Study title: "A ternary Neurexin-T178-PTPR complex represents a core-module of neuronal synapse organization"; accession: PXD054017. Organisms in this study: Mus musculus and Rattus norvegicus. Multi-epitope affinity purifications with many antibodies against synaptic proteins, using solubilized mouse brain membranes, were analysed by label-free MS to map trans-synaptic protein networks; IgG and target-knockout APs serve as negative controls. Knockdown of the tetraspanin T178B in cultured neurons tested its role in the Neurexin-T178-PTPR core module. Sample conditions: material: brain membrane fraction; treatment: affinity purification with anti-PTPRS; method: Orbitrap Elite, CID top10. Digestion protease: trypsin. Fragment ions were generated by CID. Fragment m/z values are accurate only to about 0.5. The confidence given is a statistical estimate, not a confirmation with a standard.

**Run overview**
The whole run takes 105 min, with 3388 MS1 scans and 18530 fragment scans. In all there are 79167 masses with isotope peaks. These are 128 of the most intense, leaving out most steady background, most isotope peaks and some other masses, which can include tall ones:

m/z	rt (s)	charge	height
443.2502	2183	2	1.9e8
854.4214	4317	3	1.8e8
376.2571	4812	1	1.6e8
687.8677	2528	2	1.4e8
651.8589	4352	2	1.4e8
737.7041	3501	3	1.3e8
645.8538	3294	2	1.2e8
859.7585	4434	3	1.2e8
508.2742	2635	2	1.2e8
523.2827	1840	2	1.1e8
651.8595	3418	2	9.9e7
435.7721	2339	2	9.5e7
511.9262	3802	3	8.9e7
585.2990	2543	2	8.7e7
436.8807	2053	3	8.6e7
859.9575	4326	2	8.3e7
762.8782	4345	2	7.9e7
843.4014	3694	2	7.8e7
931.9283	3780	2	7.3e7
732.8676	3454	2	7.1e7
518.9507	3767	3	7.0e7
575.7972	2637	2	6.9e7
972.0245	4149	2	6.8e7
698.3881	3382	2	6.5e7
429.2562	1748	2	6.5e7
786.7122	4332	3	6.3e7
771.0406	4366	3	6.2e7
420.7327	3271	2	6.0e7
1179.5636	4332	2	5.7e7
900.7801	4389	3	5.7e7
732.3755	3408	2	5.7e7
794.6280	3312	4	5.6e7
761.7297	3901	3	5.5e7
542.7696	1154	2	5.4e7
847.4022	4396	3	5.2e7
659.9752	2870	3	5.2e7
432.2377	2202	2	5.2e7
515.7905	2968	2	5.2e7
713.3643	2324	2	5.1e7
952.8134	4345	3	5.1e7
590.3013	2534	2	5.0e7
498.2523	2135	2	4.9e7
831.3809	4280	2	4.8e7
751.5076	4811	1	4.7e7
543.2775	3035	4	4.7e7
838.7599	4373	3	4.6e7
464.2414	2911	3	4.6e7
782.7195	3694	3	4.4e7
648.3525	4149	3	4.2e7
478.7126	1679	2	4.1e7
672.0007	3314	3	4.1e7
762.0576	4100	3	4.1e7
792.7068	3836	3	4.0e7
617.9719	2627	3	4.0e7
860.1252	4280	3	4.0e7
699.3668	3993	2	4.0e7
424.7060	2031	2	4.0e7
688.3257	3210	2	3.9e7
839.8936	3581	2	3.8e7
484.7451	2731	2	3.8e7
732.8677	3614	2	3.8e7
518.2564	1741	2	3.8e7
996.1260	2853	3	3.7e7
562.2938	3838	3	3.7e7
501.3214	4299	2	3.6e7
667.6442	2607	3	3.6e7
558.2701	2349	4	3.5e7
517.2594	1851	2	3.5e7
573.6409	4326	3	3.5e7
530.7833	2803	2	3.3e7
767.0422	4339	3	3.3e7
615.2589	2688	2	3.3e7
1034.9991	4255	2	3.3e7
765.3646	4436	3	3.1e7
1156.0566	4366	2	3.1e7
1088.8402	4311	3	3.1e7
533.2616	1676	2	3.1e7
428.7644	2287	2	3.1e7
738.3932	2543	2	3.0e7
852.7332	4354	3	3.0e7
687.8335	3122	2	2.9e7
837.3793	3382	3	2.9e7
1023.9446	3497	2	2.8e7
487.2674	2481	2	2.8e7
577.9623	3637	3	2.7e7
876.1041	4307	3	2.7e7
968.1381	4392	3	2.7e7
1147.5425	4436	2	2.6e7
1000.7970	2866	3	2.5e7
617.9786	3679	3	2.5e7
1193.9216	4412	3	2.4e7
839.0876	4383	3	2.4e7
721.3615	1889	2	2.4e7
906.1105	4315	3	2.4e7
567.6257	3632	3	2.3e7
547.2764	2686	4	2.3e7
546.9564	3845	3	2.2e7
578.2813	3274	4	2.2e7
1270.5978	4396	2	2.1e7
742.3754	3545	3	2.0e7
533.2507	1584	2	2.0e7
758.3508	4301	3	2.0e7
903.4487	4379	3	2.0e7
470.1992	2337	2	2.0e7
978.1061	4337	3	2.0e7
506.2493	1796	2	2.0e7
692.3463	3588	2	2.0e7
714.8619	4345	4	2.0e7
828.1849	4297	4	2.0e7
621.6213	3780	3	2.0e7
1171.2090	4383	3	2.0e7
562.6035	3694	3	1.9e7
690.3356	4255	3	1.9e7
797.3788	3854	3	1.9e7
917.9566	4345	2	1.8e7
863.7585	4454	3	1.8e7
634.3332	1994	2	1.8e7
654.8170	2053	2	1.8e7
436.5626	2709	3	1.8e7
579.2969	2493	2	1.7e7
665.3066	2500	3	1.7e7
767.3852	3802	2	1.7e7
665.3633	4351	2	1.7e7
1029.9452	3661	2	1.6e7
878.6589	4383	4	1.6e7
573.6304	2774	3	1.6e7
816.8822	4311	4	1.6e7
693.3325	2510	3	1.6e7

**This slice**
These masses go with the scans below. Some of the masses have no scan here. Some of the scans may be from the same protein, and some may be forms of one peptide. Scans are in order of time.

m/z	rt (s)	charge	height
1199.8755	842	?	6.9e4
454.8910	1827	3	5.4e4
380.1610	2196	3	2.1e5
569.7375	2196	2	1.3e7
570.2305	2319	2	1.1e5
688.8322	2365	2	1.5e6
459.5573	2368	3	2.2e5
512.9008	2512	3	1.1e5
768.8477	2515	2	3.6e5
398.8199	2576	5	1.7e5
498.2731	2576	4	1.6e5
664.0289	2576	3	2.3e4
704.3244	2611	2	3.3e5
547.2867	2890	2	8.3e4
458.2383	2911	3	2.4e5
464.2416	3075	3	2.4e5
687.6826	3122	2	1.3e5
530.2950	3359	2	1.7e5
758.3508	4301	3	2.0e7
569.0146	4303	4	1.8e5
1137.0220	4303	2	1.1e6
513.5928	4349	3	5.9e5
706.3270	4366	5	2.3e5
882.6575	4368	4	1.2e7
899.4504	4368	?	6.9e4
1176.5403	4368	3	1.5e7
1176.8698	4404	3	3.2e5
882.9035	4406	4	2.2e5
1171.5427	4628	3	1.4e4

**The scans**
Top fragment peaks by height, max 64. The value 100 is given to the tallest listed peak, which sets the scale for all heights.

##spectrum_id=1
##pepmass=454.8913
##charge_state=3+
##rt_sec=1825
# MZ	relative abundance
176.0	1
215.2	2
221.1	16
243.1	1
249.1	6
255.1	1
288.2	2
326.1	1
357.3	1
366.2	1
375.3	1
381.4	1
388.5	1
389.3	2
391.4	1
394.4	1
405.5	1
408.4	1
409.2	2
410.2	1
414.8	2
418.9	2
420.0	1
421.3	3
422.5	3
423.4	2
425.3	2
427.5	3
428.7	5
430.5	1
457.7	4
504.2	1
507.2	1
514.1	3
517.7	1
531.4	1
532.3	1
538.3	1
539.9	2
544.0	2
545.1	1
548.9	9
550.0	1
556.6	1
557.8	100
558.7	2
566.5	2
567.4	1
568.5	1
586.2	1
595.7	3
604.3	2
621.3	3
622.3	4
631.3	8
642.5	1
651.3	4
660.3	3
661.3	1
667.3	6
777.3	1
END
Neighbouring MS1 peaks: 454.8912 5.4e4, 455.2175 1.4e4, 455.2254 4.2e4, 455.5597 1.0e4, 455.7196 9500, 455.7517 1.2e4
Peak labels:
y(6): 621.3
y(9)++: 514.1
y(10)++: 557.8
y(11)++: 631.3
b(2): 249.1
b(7)++: 428.7
y(10)-H2O++: 548.9
y(11)-H2O++: 622.3
a(2): 221.1
Call: TFSLHK[+27.9949]NGSSEK
Assignment confidence: 0.75
Competing matches: TFSLHKNGSS[+27.9949]EK (prob. 0.05); something else (prob. 0.20)
Too few site-determining ions to place the modification firmly.

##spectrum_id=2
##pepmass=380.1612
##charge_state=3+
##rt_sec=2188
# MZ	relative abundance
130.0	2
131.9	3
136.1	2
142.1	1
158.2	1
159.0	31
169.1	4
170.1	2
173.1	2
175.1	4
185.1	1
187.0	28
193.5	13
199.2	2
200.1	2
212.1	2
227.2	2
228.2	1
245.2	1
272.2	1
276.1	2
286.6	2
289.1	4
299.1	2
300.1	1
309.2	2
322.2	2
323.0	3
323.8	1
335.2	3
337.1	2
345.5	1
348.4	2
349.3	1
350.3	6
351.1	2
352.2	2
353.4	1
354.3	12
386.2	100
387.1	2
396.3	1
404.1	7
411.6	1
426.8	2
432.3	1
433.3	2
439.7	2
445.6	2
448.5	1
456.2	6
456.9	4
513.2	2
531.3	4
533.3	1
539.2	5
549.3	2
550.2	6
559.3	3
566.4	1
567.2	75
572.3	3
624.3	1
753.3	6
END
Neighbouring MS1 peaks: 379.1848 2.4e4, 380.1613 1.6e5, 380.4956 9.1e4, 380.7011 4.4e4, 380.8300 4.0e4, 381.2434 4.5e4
Peak labels:
y(1): 175.1
y(2): 289.1
y(3): 386.2
y(3)++: 193.5
y(4): 572.3
y(4)++: 286.6
b(3): 404.1
b(4): 567.2
b(5): 753.3
imm W: 159.0
Call: C[+57.0215]DQYWPNR
Assignment confidence: 0.99
Competing matches: none in contention

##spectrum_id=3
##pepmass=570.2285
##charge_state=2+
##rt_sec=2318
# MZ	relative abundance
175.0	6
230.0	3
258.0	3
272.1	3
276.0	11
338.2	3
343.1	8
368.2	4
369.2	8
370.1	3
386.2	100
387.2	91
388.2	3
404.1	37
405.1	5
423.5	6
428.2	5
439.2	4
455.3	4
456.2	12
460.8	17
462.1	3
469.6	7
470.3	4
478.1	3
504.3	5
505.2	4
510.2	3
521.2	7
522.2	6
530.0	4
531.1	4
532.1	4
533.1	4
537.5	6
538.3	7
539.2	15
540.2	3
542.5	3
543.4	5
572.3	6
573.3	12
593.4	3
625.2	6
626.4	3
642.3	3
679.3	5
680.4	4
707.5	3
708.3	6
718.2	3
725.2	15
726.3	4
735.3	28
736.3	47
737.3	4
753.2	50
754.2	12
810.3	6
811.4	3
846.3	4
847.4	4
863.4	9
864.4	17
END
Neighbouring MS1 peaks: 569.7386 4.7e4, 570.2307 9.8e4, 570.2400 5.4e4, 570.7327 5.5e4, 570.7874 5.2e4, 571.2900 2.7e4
Compared with scan 2, this peptide measures about 0.98 Da heavier. The peaks in common include scan 2's b(3), b(5) and y(1).
Peak labels:
y(1): 175.0
y(4): 573.3
y(5): 736.3
y(6): 864.4
b(2): 276.0
b(3): 404.1
b(5): 753.2
y(2)-H2O: 272.1
y(6)-NH3: 847.4
b(2)-H2O: 258.0
b(3)-H2O: 386.2
b(5)-H2O: 735.3
a(4): 539.2
a(5): 725.2
b(3) M+1: 405.1
y(5) M+1: 737.3
b(5) M+1: 754.2
Call: C[+57.0215]DQYWPN[+0.9840]R
Assignment confidence: 0.65
Competing matches: C[+57.0215]DQ[+0.9840]YWPNR (prob. 0.25)
Too few site-determining ions to place the modification firmly.

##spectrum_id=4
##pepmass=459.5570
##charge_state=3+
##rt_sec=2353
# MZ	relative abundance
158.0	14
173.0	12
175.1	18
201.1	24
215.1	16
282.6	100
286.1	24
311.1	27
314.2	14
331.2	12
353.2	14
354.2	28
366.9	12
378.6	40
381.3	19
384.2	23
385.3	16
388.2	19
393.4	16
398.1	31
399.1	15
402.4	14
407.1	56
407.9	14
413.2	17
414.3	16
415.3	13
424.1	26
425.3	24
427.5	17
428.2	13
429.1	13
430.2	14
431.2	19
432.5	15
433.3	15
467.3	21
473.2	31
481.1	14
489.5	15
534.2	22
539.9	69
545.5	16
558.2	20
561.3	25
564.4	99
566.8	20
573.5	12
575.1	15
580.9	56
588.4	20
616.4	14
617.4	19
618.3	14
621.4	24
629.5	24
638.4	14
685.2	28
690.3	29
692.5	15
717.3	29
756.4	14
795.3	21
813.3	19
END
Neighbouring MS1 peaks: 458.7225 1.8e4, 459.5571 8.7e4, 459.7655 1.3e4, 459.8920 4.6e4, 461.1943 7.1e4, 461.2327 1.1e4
Peak labels:
y(3): 354.2
y(4): 467.3
y(5): 564.4
y(5)++: 282.6
y(6): 621.4
y(6)++: 311.1
y(7): 692.5
y(12)++: 638.4
b(4): 473.2
b(6): 685.2
b(7)++: 378.6
b(8): 813.3
b(8)++: 407.1
b(8)-H2O: 795.3
b(8)-H2O++: 398.1
Call: TC[+57.0215]NPPDAGPIVVH
Assignment confidence: 0.99
Competing matches: none in contention

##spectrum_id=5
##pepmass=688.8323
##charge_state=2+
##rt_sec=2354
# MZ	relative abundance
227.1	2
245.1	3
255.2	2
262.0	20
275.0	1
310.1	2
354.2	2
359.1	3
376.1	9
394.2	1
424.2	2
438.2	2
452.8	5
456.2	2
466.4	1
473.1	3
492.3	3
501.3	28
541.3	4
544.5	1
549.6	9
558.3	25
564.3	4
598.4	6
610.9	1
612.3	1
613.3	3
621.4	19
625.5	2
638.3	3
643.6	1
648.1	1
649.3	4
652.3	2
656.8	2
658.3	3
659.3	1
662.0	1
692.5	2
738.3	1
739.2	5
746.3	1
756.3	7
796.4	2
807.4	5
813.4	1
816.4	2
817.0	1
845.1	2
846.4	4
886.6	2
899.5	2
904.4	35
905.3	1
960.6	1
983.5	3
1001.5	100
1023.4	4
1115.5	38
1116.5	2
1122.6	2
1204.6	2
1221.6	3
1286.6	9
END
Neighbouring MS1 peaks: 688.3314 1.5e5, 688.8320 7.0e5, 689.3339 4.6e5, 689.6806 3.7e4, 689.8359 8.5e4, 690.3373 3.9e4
Same neutral mass as scan 4, at another charge and at about the same time. Shared peaks include that scan's b(4), y(3), y(5), y(6), y(7) and y(12)++.
Peak labels:
y(2): 255.2
y(3): 354.2
y(5): 564.3
y(6): 621.4
y(7): 692.5
y(8): 807.4
y(9): 904.4
y(9)++: 452.8
y(10): 1001.5
y(10)++: 501.3
y(11): 1115.5
y(11)++: 558.3
y(12)++: 638.3
b(2): 262.0
b(3): 376.1
b(4): 473.1
b(7): 756.3
b(10): 1023.4
b(11): 1122.6
b(12): 1221.6
y(10)-H2O: 983.5
y(10)-H2O++: 492.3
b(2)-NH3: 245.1
b(3)-NH3: 359.1
b(7)-NH3: 739.2
b(12)-NH3: 1204.6
y(11)-H2O++ or y(11)-NH3++: 549.6
y(9) M+1: 905.3
y(11) M+1: 1116.5
Call: TC[+57.0215]NPPDAGPIVVH
Assignment confidence: 0.99
Competing matches: none in contention

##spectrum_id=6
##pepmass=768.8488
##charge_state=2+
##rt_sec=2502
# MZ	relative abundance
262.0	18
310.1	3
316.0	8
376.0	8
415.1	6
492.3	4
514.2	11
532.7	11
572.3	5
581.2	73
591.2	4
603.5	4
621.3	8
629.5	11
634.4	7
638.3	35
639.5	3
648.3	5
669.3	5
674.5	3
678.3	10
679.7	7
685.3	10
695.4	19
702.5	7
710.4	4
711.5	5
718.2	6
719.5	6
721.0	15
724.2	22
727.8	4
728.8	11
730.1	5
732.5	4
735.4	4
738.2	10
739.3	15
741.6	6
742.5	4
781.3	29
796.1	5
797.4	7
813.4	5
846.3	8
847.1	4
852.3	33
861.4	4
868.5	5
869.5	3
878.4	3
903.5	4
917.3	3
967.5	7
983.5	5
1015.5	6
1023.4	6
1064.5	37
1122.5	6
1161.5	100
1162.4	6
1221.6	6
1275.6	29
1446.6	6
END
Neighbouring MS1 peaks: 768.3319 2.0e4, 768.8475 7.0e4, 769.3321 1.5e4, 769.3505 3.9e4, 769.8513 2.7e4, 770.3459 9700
Against scan 5, this peptide measures about 160.03 Da heavier. The peaks in common include scan 5's b(2), b(3), b(10), b(11) and b(12). Moved by the same mass: that scan's y(2) to 415.1 (y(3) here), y(3) to 514.2 (y(4) here), y(5) to 724.2 (y(6) here), y(6) to 781.3 (y(7) here), y(7) to 852.3 (y(8) here).
Peak labels:
y(2): 316.0
y(3): 415.1
y(4): 514.2
y(6): 724.2
y(7): 781.3
y(8): 852.3
y(9): 967.5
y(10): 1064.5
y(10)++: 532.7
y(11): 1161.5
y(11)++: 581.2
y(12): 1275.6
y(12)++: 638.3
b(2): 262.0
b(3): 376.0
b(6): 685.3
b(8): 813.4
b(10): 1023.4
b(11): 1122.5
b(12): 1221.6
y(12)-H2O++: 629.5
b(7)-H2O: 738.2
b(7)-NH3: 739.3
y(11) M+1: 1162.4
Call: TC[+57.0215]NPPDAGPIVVHC[+57.0215]
Assignment confidence: 0.99
Competing matches: none in contention

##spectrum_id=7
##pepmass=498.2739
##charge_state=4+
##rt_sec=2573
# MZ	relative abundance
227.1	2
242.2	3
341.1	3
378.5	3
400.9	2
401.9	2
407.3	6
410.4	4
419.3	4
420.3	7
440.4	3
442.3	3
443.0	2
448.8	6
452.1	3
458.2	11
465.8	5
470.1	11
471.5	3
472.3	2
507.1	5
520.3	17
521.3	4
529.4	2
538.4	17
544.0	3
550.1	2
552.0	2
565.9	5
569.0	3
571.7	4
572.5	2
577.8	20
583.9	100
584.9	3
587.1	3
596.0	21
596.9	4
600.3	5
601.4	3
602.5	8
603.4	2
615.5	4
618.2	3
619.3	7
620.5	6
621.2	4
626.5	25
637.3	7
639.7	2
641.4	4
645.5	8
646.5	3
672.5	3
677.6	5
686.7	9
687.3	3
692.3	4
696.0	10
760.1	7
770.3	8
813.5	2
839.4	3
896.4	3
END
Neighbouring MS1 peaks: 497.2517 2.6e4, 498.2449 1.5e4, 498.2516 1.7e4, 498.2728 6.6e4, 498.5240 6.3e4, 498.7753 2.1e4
Peak labels:
y(3): 419.3
y(4): 520.3
y(5): 619.3
y(7): 813.5
y(9)++: 538.4
y(10)++: 596.0
y(12)++: 696.0
y(13)++: 760.1
y(15)+++: 583.9
y(16)+++: 626.5
b(2): 242.2
b(5): 600.3
b(12)++: 686.7
y(15)-H2O+++: 577.8
b(8)++ or b(12)+++: 458.2
y(4) M+1: 521.3
Call: IKTEKTVDVYGHVTLMR
Assignment confidence: 0.99
Competing matches: none in contention

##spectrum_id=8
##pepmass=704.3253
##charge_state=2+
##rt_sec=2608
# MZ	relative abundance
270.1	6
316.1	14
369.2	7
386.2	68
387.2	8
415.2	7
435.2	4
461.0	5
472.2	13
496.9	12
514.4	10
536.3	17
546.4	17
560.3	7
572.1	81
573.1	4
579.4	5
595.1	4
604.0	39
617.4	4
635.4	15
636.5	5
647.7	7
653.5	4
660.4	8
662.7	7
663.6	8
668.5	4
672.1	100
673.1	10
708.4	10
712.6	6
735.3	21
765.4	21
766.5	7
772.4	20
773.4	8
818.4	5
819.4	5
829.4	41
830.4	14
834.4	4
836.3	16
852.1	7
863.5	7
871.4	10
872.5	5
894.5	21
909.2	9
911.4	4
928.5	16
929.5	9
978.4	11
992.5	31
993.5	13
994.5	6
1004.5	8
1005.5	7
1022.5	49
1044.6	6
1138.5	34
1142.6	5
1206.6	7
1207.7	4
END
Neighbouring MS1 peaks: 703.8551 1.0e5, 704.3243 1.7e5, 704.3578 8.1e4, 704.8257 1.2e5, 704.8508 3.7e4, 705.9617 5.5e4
Against scan 2, this peptide measures about 269.17 Da heavier. Shared peaks include that scan's y(3) and y(4). Moved by the same mass: that scan's b(4) to 836.3 (b(6) here), b(5) to 1022.5 (b(7) here).
Peak labels:
y(3): 386.2
y(4): 572.1
y(5): 735.3
y(6): 863.5
y(7): 978.4
y(8): 1138.5
y(9)++: 647.7
b(2): 270.1
b(6): 836.3
b(7): 1022.5
y(3)-NH3: 369.2
b(6)-H2O: 818.4
b(6)-NH3: 819.4
y(3) M+1: 387.2
y(4) M+1: 573.1
Call: IK[+27.9949]C[+57.0215]DQYWPNR
Assignment confidence: 0.75
Competing matches: [+27.9949]-IKC[+57.0215]DQYWPNR (prob. 0.10)
Too few site-determining ions to place the modification firmly.

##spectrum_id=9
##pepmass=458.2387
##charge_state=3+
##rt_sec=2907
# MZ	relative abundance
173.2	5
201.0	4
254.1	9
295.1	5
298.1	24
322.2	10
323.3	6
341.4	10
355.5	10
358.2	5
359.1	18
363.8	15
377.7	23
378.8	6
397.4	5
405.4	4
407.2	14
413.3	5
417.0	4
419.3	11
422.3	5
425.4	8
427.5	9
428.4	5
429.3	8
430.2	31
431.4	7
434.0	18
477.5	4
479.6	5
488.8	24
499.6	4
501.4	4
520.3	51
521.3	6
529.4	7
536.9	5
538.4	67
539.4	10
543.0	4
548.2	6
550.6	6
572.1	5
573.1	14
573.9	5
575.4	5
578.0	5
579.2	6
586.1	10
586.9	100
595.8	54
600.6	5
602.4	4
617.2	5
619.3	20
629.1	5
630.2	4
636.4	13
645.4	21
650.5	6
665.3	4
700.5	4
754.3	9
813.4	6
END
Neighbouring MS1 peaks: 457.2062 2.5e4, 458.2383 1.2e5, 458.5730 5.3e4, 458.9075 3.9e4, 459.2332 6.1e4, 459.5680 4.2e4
Peak labels:
y(3): 419.3
y(4): 520.3
y(5): 619.3
y(7): 813.4
y(7)++: 407.2
y(8)++: 488.8
y(9)++: 538.4
y(10)++: 586.9
y(11)++: 636.4
b(2): 201.0
b(3): 298.1
b(7): 754.3
b(7)++: 377.7
b(8)++: 427.5
a(2): 173.2
y(4) M+1: 521.3
Call: TVD[-18.0106]VYGHVTLMR
Assignment confidence: 0.50
Competing matches: T[-18.0106]VDVYGHVTLMR (prob. 0.40)
Too few site-determining ions to place the modification firmly.

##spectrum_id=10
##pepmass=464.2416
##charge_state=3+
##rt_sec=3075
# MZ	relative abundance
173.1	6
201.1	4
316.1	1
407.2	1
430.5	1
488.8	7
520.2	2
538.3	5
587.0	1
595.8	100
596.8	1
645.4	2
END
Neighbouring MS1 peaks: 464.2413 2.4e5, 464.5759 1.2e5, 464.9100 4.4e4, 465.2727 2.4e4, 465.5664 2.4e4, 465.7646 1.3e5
Peak labels:
y(8)++: 488.8
y(9)++: 538.3
y(10)++: 595.8
b(2): 201.1
a(2): 173.1
Call: TVDVYGHVTLMR
Assignment confidence: 0.99
Competing matches: none in contention

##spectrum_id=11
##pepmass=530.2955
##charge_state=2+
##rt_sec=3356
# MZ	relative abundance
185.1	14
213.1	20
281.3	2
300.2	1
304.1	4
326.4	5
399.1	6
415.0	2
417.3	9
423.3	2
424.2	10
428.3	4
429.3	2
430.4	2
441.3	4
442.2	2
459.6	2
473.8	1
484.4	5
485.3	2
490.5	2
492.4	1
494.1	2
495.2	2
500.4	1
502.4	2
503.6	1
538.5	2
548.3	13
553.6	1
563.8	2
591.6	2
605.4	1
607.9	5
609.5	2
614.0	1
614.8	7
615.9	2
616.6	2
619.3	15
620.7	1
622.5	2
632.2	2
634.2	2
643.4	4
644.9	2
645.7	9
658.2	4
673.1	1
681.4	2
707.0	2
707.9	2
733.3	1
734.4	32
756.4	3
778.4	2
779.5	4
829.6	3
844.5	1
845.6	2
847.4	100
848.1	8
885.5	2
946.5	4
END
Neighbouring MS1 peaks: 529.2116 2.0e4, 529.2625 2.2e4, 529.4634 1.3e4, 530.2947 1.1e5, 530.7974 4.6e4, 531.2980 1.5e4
Peak labels:
y(2): 304.1
y(3): 417.3
y(4): 548.3
y(5): 619.3
y(6): 734.4
y(7): 847.4
y(7)++: 424.2
y(8): 946.5
b(2): 213.1
b(3): 326.4
b(4): 441.3
b(6): 643.4
b(7): 756.4
a(2): 185.1
Call: IVIDAMLER
Assignment confidence: 0.99
Competing matches: none in contention

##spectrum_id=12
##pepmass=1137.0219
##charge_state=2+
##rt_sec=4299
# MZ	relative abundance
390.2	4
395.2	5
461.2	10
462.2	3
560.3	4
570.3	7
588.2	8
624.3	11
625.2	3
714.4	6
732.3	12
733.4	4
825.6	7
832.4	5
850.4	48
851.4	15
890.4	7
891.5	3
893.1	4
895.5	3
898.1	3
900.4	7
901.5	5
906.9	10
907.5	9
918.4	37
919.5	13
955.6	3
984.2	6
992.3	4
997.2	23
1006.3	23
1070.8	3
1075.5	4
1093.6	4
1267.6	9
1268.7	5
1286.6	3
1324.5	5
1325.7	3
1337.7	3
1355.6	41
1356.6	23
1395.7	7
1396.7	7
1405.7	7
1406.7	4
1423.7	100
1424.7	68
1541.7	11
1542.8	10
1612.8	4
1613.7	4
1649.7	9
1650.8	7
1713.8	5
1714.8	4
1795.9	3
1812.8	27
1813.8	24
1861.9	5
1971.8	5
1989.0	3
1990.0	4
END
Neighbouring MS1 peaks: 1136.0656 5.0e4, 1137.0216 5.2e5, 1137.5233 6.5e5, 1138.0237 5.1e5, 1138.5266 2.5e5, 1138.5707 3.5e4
Peak labels:
y(4): 461.2
y(5): 624.3
y(7): 850.4
y(12): 1355.6
y(13): 1541.7
y(14): 1612.8
y(15): 1713.8
y(17): 1989.0
b(4): 560.3
b(6): 732.3
b(7): 918.4
b(10): 1267.6
b(11): 1324.5
b(12): 1423.7
b(14): 1649.7
b(15): 1812.8
b(15)++: 906.9
b(17)++: 1006.3
y(7)-H2O: 832.4
y(12)-H2O: 1337.7
y(17)-NH3: 1971.8
b(3)-H2O: 395.2
b(6)-H2O: 714.4
b(7)-H2O: 900.4
b(12)-H2O: 1405.7
b(15)-NH3: 1795.9
b(17)-H2O++: 997.2
a(7): 890.4
a(12): 1395.7
y(4) M+1: 462.2
y(5) M+1: 625.2
b(6) M+1: 733.4
y(7) M+1: 851.4
b(7) M+1: 919.5
b(10) M+1: 1268.7
b(11) M+1: 1325.7
y(12) M+1: 1356.6
b(12) M+1: 1424.7
y(13) M+1: 1542.8
y(14) M+1: 1613.7
b(14) M+1: 1650.8
y(15) M+1: 1714.8
b(15) M+1: 1813.8
y(17) M+1: 1990.0
Call: HFQFTAWPDHGVPEYPTPF
Assignment confidence: 0.99
Competing matches: none in contention

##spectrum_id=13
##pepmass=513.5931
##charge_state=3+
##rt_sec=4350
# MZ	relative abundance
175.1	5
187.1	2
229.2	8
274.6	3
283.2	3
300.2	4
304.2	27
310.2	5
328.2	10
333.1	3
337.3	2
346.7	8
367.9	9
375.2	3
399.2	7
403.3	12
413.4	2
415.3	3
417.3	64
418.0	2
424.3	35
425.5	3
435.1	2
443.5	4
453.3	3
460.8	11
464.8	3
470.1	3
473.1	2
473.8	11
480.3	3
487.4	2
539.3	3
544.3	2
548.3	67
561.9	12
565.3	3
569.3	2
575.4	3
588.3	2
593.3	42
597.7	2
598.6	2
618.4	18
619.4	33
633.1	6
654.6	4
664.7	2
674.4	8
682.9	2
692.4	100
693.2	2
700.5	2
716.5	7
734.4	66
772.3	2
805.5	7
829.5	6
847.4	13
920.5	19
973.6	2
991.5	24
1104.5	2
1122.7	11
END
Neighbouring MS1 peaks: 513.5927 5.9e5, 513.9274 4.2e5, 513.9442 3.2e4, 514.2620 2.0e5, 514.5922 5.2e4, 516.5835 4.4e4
Compared with scan 11, the neutral mass is about 479.18 Da heavier. Recurring here: that scan's y(2), y(3), y(4), y(5), y(6), y(7) and y(7)++. Moved by the same mass: that scan's b(2) to 692.4 (b(6) here), b(3) to 805.5 (b(7) here), b(4) to 920.5 (b(8) here), b(6) to 1122.7 (b(10) here).
Peak labels:
y(1): 175.1
y(2): 304.2
y(3): 417.3
y(4): 548.3
y(5): 619.4
y(5)++: 310.2
y(6): 734.4
y(6)++: 367.9
y(7): 847.4
y(7)++: 424.3
y(8)++: 473.8
b(3): 333.1
b(4): 480.3
b(5): 593.3
b(6): 692.4
b(6)++: 346.7
b(7): 805.5
b(7)++: 403.3
b(8): 920.5
b(8)++: 460.8
b(9): 991.5
b(10): 1122.7
b(10)++: 561.9
b(11)++: 618.4
y(3)-H2O: 399.2
y(7)-H2O++: 415.3
y(8)-H2O++: 464.8
b(5)-H2O: 575.4
b(9)-H2O: 973.6
b(9)-H2O++: 487.4
a(5): 565.3
b(6) M+1: 693.2
Call: TGC[+71.0371]FIVIDAMLER
Assignment confidence: 0.70
Competing matches: something else (prob. 0.30)

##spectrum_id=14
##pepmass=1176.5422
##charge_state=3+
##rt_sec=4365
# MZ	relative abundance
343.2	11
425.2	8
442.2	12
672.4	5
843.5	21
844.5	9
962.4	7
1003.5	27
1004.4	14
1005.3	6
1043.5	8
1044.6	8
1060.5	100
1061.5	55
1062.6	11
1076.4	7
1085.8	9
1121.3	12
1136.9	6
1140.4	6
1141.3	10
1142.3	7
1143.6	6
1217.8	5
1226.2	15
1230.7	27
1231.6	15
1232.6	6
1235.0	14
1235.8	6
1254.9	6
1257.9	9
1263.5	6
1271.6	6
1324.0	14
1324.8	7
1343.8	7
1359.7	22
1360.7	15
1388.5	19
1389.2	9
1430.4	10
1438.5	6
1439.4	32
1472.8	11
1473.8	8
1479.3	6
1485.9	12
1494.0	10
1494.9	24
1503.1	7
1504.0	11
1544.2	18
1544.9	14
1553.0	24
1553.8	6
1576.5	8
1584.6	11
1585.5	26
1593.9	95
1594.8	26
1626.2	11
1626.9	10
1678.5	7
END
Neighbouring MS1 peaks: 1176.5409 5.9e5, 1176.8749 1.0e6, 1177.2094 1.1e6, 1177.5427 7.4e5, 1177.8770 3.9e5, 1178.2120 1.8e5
Peak labels:
y(3): 343.2
y(4): 442.2
y(6): 672.4
y(8): 843.5
y(9): 1003.5
y(10): 1060.5
y(12): 1230.7
y(13): 1359.7
y(14): 1472.8
y(24)++: 1324.0
y(25)++: 1388.5
y(29)++: 1626.2
b(3): 425.2
b(21)++: 1235.0
b(26)++: 1479.3
y(10)-NH3: 1043.5
b(10)-NH3: 1271.6
y(8) M+1: 844.5
y(9) M+1: 1004.4
y(10) M+1: 1061.5
y(12) M+1: 1231.6
y(13) M+1: 1360.7
y(14) M+1: 1473.8
Call: NYM[+15.9949]VQTEDQYGFIHEALLEAVGC[+57.0215]GNTEVPAR
Assignment confidence: 0.99
Competing matches: none in contention

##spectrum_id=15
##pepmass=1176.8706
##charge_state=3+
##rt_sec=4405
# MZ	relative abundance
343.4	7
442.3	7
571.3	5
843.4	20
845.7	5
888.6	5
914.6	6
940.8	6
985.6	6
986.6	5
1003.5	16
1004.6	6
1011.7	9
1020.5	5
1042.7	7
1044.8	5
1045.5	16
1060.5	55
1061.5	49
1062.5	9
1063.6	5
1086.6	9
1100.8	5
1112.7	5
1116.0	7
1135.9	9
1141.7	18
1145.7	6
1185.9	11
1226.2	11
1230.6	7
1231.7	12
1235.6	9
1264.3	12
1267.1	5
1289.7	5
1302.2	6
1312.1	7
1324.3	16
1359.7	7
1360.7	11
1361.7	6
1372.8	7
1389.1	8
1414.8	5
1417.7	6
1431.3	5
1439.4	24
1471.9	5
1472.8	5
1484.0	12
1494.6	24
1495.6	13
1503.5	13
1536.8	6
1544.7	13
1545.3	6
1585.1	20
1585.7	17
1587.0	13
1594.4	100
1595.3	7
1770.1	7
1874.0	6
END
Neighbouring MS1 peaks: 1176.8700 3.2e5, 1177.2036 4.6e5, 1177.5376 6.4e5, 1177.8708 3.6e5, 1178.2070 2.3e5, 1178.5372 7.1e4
Relative to scan 14, this peptide measures about 0.99 Da heavier. Shared peaks include scan 14's y(4), y(8), y(9), y(10), y(12), y(13), y(14) and y(24)++.
Peak labels:
y(3): 343.4
y(4): 442.3
y(5): 571.3
y(8): 843.4
y(9): 1003.5
y(10): 1060.5
y(12): 1230.6
y(13): 1359.7
y(14): 1472.8
y(15): 1585.7
y(24)++: 1324.3
y(26)++: 1439.4
y(27)++: 1503.5
b(10): 1289.7
b(20)++: 1185.9
b(27)++: 1544.7
y(9)-H2O: 985.6
b(21)-H2O++: 1226.2
y(27)-H2O++ or y(27)-NH3++: 1494.6
b(28)-H2O++ or b(28)-NH3++: 1585.1
y(9) M+1: 1004.6
Call: NYM[+15.9949]VQTEDQ[+0.9840]YGFIHEALLEAVGC[+57.0215]GNTEVPAR
Assignment confidence: 0.85
Competing matches: something else (prob. 0.15)

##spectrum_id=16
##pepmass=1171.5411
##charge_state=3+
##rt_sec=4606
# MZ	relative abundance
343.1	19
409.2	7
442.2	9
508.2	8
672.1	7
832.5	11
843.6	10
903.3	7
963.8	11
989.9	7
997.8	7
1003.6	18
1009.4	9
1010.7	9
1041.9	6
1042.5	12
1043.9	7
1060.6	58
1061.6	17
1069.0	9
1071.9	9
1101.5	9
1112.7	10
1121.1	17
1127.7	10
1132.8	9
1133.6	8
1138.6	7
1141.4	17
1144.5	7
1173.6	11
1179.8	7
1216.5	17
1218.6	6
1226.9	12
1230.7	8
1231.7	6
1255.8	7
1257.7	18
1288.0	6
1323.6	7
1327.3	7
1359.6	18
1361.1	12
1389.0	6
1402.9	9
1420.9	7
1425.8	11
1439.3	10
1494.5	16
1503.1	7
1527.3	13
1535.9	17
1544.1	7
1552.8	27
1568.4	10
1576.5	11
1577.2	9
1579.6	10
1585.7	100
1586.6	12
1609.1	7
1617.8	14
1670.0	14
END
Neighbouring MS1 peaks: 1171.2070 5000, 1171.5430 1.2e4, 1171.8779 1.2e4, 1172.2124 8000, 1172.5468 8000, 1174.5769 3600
Peak labels: nothing assigned
Call: not identified

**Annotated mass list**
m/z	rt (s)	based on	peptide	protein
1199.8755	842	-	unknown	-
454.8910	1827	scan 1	TFSLHK[+27.9949]NGSSEK (site uncertain)	Ptprs
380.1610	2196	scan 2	C[+57.0215]DQYWPNR	Ptprs
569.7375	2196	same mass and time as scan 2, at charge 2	C[+57.0215]DQYWPNR	Ptprs
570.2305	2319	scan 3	C[+57.0215]DQYWPN[+0.9840]R (site uncertain)	Ptprs
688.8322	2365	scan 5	TC[+57.0215]NPPDAGPIVVH	Ptprs
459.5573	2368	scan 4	TC[+57.0215]NPPDAGPIVVH	Ptprs
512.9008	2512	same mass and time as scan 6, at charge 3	TC[+57.0215]NPPDAGPIVVHC[+57.0215]	Ptprs
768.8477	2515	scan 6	TC[+57.0215]NPPDAGPIVVHC[+57.0215]	Ptprs
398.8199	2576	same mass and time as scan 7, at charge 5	IKTEKTVDVYGHVTLMR	Ptprs
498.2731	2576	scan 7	IKTEKTVDVYGHVTLMR	Ptprs
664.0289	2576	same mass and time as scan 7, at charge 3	IKTEKTVDVYGHVTLMR	Ptprs
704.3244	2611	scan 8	IK[+27.9949]C[+57.0215]DQYWPNR (site uncertain)	Ptprs
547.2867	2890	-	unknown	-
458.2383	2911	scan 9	TVD[-18.0106]VYGHVTLMR (site uncertain)	Ptprs
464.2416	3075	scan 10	TVDVYGHVTLMR	Ptprs
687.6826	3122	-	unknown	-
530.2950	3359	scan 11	IVIDAMLER	Ptprs (or a close relative)
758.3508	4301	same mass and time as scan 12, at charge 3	HFQFTAWPDHGVPEYPTPF	Ptprs
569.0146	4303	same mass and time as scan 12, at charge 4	HFQFTAWPDHGVPEYPTPF	Ptprs
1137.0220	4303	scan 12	HFQFTAWPDHGVPEYPTPF	Ptprs
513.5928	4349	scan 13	TGC[+71.0371]FIVIDAMLER (uncertain)	Ptprs (or a close relative), if the peptide is right
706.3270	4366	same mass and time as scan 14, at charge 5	NYM[+15.9949]VQTEDQYGFIHEALLEAVGC[+57.0215]GNTEVPAR	Ptprs
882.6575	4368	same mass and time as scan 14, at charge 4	NYM[+15.9949]VQTEDQYGFIHEALLEAVGC[+57.0215]GNTEVPAR	Ptprs
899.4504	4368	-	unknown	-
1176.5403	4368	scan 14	NYM[+15.9949]VQTEDQYGFIHEALLEAVGC[+57.0215]GNTEVPAR	Ptprs
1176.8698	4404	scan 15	NYM[+15.9949]VQTEDQ[+0.9840]YGFIHEALLEAVGC[+57.0215]GNTEVPAR	Ptprs
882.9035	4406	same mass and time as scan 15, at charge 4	NYM[+15.9949]VQTEDQ[+0.9840]YGFIHEALLEAVGC[+57.0215]GNTEVPAR	Ptprs
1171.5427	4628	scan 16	unknown	-

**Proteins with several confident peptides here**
- Scans 1, 2, 3, 4, 5, 6, 7, 8, 9, 10, 11, 12, 14 and 15: 10 peptides of Receptor-type tyrosine-protein phosphatase S (Ptprs, B0V2N1, Mus musculus). These scans cover residues 1458-1467, 1492-1503, 1508-1526, 1535-1548, 1559-1584 and 1588-1618 of its 1907 residues. 1 of the peptides could also come from a close relative. Scan 13 may belong here too.